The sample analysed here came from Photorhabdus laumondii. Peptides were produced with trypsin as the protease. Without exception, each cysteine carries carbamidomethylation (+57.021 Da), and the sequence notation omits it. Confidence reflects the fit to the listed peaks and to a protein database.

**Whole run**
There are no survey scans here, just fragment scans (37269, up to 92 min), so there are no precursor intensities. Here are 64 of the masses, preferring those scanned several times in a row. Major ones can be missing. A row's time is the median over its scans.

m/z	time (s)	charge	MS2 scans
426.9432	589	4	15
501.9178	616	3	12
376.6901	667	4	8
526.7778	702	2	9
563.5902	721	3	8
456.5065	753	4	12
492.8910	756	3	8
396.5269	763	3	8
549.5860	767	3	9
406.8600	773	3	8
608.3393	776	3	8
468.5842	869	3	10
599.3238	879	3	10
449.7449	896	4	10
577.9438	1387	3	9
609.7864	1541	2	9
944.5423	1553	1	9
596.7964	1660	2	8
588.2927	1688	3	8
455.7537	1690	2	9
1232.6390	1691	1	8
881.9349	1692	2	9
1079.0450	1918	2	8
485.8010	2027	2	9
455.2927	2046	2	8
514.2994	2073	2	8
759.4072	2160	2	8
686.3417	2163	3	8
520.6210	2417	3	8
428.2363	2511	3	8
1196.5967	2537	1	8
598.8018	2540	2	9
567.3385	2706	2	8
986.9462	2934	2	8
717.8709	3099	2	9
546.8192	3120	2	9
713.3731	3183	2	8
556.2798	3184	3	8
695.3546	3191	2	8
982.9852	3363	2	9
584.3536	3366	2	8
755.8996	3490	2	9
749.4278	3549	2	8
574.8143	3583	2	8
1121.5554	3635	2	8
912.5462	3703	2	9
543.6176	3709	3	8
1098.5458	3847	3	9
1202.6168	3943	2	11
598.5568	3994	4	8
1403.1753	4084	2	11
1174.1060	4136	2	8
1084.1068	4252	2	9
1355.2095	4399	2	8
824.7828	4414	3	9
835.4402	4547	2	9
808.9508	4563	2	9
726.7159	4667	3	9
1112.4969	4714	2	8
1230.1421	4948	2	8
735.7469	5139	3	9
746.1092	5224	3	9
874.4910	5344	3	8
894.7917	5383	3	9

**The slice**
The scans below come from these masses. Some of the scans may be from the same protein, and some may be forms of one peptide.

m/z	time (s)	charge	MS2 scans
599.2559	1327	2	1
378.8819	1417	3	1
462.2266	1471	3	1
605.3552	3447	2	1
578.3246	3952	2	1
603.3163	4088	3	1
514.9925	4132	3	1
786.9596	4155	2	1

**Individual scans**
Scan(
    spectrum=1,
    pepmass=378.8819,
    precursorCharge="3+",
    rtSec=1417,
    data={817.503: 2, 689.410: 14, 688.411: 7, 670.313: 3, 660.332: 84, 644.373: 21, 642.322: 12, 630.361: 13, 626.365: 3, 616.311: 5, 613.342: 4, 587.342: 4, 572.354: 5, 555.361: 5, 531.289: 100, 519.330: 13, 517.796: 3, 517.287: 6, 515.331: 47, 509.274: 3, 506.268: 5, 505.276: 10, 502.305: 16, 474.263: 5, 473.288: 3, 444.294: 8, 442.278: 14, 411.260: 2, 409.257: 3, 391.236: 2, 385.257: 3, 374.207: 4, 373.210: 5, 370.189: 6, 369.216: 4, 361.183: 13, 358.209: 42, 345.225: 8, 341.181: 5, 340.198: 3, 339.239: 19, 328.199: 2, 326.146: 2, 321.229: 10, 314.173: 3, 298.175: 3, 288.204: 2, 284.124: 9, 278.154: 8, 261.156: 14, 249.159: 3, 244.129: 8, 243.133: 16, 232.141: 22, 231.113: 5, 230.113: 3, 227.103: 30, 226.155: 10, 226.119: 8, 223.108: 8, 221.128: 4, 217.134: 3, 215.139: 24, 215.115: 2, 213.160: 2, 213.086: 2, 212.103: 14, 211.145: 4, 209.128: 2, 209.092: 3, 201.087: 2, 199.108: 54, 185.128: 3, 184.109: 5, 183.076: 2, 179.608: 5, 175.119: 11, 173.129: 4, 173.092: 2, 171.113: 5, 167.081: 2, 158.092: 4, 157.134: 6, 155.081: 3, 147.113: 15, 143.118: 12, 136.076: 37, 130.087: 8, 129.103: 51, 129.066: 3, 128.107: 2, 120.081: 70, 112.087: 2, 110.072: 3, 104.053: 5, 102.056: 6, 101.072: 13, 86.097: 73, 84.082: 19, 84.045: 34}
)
Marked peaks: 147.113 y1+, 261.156 y2+, 358.209 y3+, 179.608 y3++, 505.276 y4+, 226.155 b2+, 339.239 b3+, 502.305 b4+, 630.361 b5+, 129.103 y1-H2O+, 130.087 y1-NH3+, 244.129 y2-NH3+, 340.198 y3-H2O+, 341.181 y3-NH3+, 616.311 y5-NH3+, 209.128 b2-NH3+, 321.229 b3-H2O+, 373.210 p-NH3+++, 374.207 PLY internal, 84.045 Q-NH3 immonium, 84.082 K-NH3 immonium, 86.097 L/I immonium, 101.072 Q immonium, 120.081 F immonium, 136.076 Y immonium
Top hit: KPLYQFPNK
Conf.: fairly high, 95%

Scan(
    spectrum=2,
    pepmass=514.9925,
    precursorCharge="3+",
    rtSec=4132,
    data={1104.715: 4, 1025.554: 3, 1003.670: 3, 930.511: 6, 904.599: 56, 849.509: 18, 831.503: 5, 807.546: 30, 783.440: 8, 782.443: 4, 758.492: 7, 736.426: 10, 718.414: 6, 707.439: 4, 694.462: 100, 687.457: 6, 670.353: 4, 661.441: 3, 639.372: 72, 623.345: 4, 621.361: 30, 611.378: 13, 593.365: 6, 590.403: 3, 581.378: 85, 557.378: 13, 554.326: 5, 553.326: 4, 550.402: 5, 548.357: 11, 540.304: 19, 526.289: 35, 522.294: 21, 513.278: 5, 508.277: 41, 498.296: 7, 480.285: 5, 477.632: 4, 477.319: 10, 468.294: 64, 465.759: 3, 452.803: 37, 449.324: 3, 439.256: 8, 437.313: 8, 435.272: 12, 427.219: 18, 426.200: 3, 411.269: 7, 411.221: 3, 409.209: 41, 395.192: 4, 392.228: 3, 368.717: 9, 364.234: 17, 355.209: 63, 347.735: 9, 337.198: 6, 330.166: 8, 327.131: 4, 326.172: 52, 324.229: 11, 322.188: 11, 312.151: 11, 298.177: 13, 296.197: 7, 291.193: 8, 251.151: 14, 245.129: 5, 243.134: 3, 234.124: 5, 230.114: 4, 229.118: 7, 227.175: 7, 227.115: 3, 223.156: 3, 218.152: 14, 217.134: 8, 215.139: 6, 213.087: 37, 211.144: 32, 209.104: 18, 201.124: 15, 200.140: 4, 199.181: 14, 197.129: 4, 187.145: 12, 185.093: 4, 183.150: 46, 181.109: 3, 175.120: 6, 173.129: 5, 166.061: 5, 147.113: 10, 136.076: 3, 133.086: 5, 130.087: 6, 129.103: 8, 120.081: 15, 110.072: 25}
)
Marked peaks: 147.113 y1+, 218.152 y2+, 355.209 y3+, 468.294 y4+, 581.378 y5+, 291.193 y5++, 694.462 y6+, 347.735 y6++, 807.546 y7+, 904.599 y8+, 452.803 y8++, 1003.670 y9+, 1104.715 y10+, 211.144 b2+, 326.172 b3+, 439.256 b4+, 540.304 b5+, 639.372 b6+, 736.426 b7+, 849.509 b8+, 129.103 y1-H2O+, 130.087 y1-NH3+, 200.140 y2-H2O+, 201.124 y2-NH3+, 337.198 y3-H2O+, 522.294 b5-H2O+, 621.361 b6-H2O+, 718.414 b7-H2O+, 831.503 b8-H2O+, 183.150 a2+, 298.177 a3+, 611.378 a6+, 181.109 HA-CO internal, 185.093 PD-CO internal, 187.145 IT-CO internal, 197.129 VP internal, 199.181 LL-CO internal, 209.104 HA internal, 213.087 PD internal, 215.139 IT internal, 223.156 IH-CO internal, 227.175 LL internal, 229.118 DI internal, 251.151 IH internal, 312.151 DIT-H2O internal, 322.188 IHA internal, 324.229 PLL internal, 330.166 DIT internal, 364.234 IIH internal, 427.219 PDIT internal, 435.272 IIHA internal, 437.313 PLLI internal, 477.319 LIIH internal, 526.289 PDITV internal, 550.402 PLLII internal, 623.345 PDITVP internal, 687.457 PLLIIH internal, 110.072 H immonium
Top hit: LPDITVPLLIIHAK
Conf.: fairly high, 95%

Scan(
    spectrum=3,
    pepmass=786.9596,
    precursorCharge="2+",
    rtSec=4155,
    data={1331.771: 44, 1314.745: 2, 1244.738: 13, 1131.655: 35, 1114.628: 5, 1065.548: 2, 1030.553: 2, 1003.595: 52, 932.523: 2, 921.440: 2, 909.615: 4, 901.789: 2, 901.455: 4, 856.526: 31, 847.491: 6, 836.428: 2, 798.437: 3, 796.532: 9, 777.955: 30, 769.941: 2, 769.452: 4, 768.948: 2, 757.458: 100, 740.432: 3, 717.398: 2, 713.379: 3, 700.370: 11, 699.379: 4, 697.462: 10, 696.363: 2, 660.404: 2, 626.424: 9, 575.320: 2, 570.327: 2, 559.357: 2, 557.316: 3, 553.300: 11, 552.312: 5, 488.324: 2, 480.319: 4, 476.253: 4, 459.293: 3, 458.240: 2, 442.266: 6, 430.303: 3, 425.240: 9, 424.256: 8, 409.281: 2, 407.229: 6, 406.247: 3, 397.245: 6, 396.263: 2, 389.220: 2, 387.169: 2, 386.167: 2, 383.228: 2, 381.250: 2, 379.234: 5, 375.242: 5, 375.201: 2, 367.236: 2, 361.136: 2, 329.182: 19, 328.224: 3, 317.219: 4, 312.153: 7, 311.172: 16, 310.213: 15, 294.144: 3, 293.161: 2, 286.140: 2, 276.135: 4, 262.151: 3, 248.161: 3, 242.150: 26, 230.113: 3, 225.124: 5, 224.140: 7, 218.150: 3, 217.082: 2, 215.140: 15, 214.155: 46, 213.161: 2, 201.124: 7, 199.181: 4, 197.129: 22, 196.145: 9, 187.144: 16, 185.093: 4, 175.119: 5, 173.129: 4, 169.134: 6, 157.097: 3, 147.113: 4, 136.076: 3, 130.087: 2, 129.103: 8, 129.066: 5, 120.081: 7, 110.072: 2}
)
Marked peaks: 175.119 y1+, 262.151 y2+, 488.324 y4+, 559.357 y5+, 660.404 y6+, 757.458 y7+, 379.234 y7++, 856.526 y8+, 1003.595 y9+, 1131.655 y10+, 1244.738 y11+, 1331.771 y12+, 242.150 b2+, 329.182 b3+, 442.266 b4+, 570.327 b5+, 717.398 b6+, 740.432 y7-NH3+, 1114.628 y10-NH3+, 1314.745 y12-NH3+, 224.140 b2-H2O+, 225.124 b2-NH3+, 311.172 b3-H2O+, 312.153 b3-NH3+, 424.256 b4-H2O+, 425.240 b4-NH3+, 552.312 b5-H2O+, 553.300 b5-NH3+, 699.379 b6-H2O+, 700.370 b6-NH3+, 214.155 a2+, 777.955 p-H2O++, 169.134 VP-CO internal, 173.129 IS-CO internal, 197.129 VP internal, 201.124 IS internal, 276.135 QF internal, 375.201 QFV internal, 383.228 PTAI internal, 389.220 LQF internal, 476.253 SLQF internal, 120.081 F immonium
Top hit: QISLQFVPTAILSR
Conf.: high, 99%
Likely interfering peptide: TIIGDNVFVGSDTQLVAPVIVAK, charge 3, m/z 786.11; its peaks: 147.113 y1+, 215.140 b2+, 218.150 y2+, 317.219 y3+, 328.224 b3+, 430.303 y4+, 626.424 y6+, 697.462 y7+, 713.379 b7+, 796.532 y8+, 909.615 y9+

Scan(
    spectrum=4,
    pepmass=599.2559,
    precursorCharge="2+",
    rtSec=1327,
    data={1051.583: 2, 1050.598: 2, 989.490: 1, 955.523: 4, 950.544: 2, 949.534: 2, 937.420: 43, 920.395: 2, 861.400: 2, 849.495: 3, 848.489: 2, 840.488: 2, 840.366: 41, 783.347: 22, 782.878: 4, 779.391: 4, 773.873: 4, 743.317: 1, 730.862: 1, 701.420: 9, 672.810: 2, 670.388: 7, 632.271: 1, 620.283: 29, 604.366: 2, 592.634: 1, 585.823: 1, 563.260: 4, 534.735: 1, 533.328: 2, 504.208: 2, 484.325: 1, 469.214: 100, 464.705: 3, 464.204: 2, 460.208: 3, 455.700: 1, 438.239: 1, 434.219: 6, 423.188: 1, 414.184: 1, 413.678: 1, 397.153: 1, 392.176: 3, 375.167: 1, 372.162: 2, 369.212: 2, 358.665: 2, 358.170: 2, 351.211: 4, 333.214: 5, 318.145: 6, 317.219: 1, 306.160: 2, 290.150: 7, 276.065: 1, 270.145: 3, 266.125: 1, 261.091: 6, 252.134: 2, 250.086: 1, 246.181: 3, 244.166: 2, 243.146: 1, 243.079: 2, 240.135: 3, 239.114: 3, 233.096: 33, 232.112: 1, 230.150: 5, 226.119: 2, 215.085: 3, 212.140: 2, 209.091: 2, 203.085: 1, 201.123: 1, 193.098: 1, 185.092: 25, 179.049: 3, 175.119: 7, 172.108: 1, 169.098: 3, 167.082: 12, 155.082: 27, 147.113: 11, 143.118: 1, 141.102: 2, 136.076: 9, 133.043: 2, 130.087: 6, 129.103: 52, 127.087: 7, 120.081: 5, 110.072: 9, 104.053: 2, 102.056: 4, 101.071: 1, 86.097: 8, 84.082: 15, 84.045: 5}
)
Marked peaks: 175.119 y1+, 306.160 y2+, 434.219 y3+, 563.260 y4+, 620.283 y5+, 783.347 y6+, 392.176 y6++, 840.366 y7+, 937.420 y8+, 469.214 y8++, 534.735 y9++, 261.091 b2+, 920.395 y8-NH3+, 460.208 y8-H2O++, 243.079 b2-H2O+, 397.153 b4-H2O+, 102.056 a1+, 233.096 a2+, 127.087 PG-CO internal, 155.082 PG internal, 318.145 PGY internal, 375.167 PGYG internal, 504.208 PGYGE internal, 632.271 PGYGEQ internal, 84.045 E-H2O immonium, 101.071 Q immonium, 104.053 M immonium, 136.076 Y immonium
Top hit: EMPGYGEQMR
Conf.: high, 99%
Likely interfering peptide: NKDGIPAVVER, charge 2, m/z 599.33; its peaks: 243.146 b2+, 358.170 b3+, 670.388 y6+, 840.488 y8+, 955.523 y9+

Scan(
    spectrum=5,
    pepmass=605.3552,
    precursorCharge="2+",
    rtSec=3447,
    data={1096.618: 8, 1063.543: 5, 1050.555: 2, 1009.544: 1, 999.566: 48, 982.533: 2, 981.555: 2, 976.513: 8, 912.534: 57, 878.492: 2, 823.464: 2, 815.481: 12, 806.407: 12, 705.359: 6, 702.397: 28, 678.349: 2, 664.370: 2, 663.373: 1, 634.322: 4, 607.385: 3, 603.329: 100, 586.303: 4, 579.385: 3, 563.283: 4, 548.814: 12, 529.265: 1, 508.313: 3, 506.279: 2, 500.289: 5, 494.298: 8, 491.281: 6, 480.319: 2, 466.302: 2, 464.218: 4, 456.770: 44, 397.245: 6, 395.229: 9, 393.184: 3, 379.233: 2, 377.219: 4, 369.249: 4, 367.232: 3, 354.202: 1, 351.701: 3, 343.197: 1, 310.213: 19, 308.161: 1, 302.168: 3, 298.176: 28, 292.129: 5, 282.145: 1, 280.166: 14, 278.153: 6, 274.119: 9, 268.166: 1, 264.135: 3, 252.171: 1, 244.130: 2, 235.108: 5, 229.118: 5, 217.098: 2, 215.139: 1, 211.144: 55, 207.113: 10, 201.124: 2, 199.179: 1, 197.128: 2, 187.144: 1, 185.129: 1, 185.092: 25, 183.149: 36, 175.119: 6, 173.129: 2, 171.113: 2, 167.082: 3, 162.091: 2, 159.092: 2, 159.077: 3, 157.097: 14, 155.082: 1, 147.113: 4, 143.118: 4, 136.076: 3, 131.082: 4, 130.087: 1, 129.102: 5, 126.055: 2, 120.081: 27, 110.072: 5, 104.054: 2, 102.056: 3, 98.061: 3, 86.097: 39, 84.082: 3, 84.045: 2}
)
Marked peaks: 175.119 y1+, 506.279 y4+, 603.329 y5+, 302.168 y5++, 702.397 y6+, 351.701 y6++, 815.481 y7+, 912.534 y8+, 456.770 y8++, 999.566 y9+, 500.289 y9++, 1096.618 y10+, 548.814 y10++, 211.144 b2+, 298.176 b3+, 395.229 b4+, 508.313 b5+, 607.385 b6+, 586.303 y5-NH3+, 981.555 y9-H2O+, 982.533 y9-NH3+, 491.281 y9-H2O++, 280.166 b3-H2O+, 377.219 b4-H2O+, 183.149 a2+, 367.232 a4+, 480.319 a5+, 579.385 a6+, 157.097 PS-CO internal, 167.082 PS-H2O internal, 185.092 PS internal, 197.128 VP internal, 264.135 PSP-H2O internal, 282.145 PSP internal, 310.213 PLV internal, 397.245 SPLV internal, 494.298 PSPLV internal, 86.097 L/I immonium, 104.054 M immonium
Top hit: LPSPLVPLMSR
Conf.: high, 99%

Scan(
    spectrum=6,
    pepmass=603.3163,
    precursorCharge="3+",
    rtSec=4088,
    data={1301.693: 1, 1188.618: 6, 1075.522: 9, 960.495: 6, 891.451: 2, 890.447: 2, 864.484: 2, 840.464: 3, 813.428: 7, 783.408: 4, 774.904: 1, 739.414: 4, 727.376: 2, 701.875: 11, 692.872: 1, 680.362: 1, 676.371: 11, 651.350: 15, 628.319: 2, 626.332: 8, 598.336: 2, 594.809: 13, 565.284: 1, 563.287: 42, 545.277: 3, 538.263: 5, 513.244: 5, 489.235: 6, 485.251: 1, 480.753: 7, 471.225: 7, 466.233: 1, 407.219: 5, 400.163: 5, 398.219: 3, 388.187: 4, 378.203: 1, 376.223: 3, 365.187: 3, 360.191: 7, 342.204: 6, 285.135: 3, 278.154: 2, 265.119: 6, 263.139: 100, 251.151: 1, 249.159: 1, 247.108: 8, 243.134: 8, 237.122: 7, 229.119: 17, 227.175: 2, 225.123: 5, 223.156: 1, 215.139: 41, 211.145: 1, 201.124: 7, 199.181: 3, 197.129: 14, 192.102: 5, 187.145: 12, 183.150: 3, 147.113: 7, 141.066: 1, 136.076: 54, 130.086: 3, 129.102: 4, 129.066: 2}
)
Marked peaks: 147.113 y1+, 278.154 y2+, 365.187 y3+, 466.233 y4+, 563.287 y5+, 676.371 y6+, 813.428 y7+, 407.219 y7++, 960.495 y8+, 480.753 y8++, 1075.522 y9+, 538.263 y9++, 1188.618 y10+, 594.809 y10++, 1301.693 y11+, 651.350 y11++, 701.875 y12++, 783.408 y13++, 243.134 b2+, 129.102 y1-H2O+, 130.086 y1-NH3+, 545.277 y5-H2O+, 692.872 y12-H2O++, 225.123 b2-H2O+, 388.187 b3-H2O+, 489.235 b4-H2O+, 215.139 a2+, 378.203 a3+, 183.150 IP-CO internal, 199.181 LL-CO internal, 201.124 LD-CO internal, 211.145 IP internal, 223.156 HI-CO internal, 227.175 LL internal, 229.119 LD internal, 237.122 YT-CO internal, 247.108 YT-H2O internal, 251.151 HI internal, 265.119 YT internal, 285.135 FH internal, 342.204 LLD internal, 398.219 FHI internal, 400.163 DFH internal, 513.244 LDFH internal, 136.076 Y immonium
Top hit: ELYTLLDFHIPTSMK
Conf.: high, 99%

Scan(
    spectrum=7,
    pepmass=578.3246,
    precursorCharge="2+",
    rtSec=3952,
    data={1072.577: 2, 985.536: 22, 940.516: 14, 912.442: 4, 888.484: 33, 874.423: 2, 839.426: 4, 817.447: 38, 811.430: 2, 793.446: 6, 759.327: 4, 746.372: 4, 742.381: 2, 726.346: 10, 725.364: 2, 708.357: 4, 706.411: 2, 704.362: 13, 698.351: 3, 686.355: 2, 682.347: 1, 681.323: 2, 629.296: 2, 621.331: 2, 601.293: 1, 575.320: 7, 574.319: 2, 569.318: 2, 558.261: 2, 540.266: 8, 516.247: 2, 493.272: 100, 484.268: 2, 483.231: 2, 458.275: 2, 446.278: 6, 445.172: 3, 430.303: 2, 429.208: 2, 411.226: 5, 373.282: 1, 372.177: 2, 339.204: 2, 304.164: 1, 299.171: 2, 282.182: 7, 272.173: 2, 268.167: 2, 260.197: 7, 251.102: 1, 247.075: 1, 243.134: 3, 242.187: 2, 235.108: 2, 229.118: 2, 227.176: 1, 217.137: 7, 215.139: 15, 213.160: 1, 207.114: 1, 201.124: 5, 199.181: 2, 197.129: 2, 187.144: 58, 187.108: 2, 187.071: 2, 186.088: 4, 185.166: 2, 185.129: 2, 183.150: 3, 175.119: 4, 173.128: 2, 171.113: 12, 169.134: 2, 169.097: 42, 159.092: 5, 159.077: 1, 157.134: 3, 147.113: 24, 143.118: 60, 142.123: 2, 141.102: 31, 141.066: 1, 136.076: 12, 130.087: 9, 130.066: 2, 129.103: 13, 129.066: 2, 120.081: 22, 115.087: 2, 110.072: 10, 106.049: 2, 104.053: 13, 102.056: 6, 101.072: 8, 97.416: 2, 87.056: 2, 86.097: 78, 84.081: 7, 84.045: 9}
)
Marked peaks: 147.113 y1+, 260.197 y2+, 446.278 y3+, 575.320 y4+, 704.362 y5+, 817.447 y6+, 888.484 y7+, 985.536 y8+, 493.272 y8++, 171.113 b2+, 268.167 b3+, 339.204 b4+, 129.103 y1-H2O+, 130.087 y1-NH3+, 242.187 y2-H2O+, 686.355 y5-H2O+, 484.268 y8-H2O++, 143.118 a2+, 569.318 p-H2O++, 141.102 PA-CO internal, 157.134 AL-CO internal, 169.097 PA internal, 185.129 AL internal, 243.134 LE internal, 282.182 IPA internal, 372.177 LEE internal, 411.226 PALE internal, 429.208 EWL internal, 445.172 EEW internal, 540.266 PALEE internal, 558.261 LEEW internal, 726.346 PALEEW internal, 84.045 E-H2O immonium, 84.081 K-NH3 immonium, 86.097 L/I immonium, 102.056 E immonium, 159.092 W immonium
Top hit: GIPALEEWLK
Conf.: high, 99%
Likely interfering peptide: TIFSEFGLLK, charge 2, m/z 577.83; its peaks: 215.139 b2+, 373.282 y3+, 430.303 y4+, 706.411 y6+, 793.446 y7+, 940.516 y8+

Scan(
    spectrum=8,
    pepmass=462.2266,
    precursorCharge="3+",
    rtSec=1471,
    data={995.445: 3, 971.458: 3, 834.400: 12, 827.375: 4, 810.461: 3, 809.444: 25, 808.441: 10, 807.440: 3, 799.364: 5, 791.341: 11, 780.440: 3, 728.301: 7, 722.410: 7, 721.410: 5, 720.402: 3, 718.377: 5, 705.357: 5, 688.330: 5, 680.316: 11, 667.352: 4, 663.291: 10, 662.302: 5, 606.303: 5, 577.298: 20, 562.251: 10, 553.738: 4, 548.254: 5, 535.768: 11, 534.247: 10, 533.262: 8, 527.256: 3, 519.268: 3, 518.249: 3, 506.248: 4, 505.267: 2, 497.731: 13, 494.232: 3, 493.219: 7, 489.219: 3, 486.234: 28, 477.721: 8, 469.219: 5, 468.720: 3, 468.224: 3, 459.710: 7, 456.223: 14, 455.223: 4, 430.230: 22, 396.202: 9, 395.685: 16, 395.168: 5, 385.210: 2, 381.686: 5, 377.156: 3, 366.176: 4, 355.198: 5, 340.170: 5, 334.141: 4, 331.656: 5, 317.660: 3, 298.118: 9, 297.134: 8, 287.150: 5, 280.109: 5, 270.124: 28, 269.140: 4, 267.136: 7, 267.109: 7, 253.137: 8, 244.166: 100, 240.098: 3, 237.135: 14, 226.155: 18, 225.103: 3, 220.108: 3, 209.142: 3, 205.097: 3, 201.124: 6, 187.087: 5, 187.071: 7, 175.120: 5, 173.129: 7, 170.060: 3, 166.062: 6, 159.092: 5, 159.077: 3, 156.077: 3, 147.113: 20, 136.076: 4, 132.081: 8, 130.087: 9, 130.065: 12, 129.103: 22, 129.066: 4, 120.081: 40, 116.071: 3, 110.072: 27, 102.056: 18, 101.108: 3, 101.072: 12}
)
Marked peaks: 147.113 y1+, 244.166 y2+, 430.230 y4+, 577.298 y5+, 705.357 y6+, 834.400 y7+, 971.458 y8+, 486.234 y8++, 535.768 y9++, 680.316 b5+, 129.103 y1-H2O+, 130.087 y1-NH3+, 226.155 y2-H2O+, 355.198 y3-H2O+, 688.330 y6-NH3+, 477.721 y8-NH3++, 527.256 y9-NH3++, 297.134 b2-H2O+, 298.118 b2-NH3+, 396.202 b3-H2O+, 533.262 b4-H2O+, 534.247 b4-NH3+, 267.136 b4-H2O++, 662.302 b5-H2O+, 663.291 b5-NH3+, 331.656 b5-H2O++, 791.341 b6-NH3+, 395.685 b6-H2O++, 469.219 b7-H2O++, 995.445 b8-NH3+, 497.731 b8-H2O++, 562.251 b9-H2O++, 101.072 a1+, 287.150 a2+, 456.223 p-H2O+++, 159.077 GE-CO internal, 187.071 GE internal, 205.097 FG internal, 209.142 VH-CO internal, 237.135 VH internal, 267.109 HE internal, 334.141 FGE internal, 366.176 VHE internal, 377.156 HEQ-H2O internal, 395.168 HEQ internal, 494.232 VHEQ internal, 101.108 K immonium, 102.056 E immonium, 110.072 H immonium, 120.081 F immonium, 159.092 W immonium
Top hit: QWVHEQFGEPK
Conf.: high, 99%

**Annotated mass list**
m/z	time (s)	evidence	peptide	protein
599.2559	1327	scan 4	EMPGYGEQMR	Molybdopterin adenylyltransferase (A0A6L9JVH2)
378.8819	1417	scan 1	KPLYQFPNK	Pyocin immunity protein (A0A6L9JPM1)
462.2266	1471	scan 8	QWVHEQFGEPK	Pyocin immunity protein (A0A6L9JPM1)
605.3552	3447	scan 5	LPSPLVPLMSR	Pyocin immunity protein (A0A6L9JPM1)
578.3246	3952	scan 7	GIPALEEWLK	Molybdopterin adenylyltransferase (A0A6L9JVH2)
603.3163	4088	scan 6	ELYTLLDFHIPTSMK	Pyocin immunity protein (A0A6L9JPM1)
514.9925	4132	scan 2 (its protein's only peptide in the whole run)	LPDITVPLLIIHAK	Hydrolase (A0A6L9JP88) (rests on one peptide)
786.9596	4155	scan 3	QISLQFVPTAILSR	Molybdopterin adenylyltransferase (A0A6L9JVH2)

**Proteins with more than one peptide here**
- Scans 1, 5, 6 and 8: 4 peptides of Pyocin immunity protein (GPY51_13230, A0A6L9JPM1). These scans cover residues 72-102 and 119-133 of its 155 residues.
- Scans 3, 4 and 7: 3 peptides of Molybdopterin adenylyltransferase (GPY51_23850, A0A6L9JVH2). These scans cover residues 24-33 and 95-118 of its 191 residues.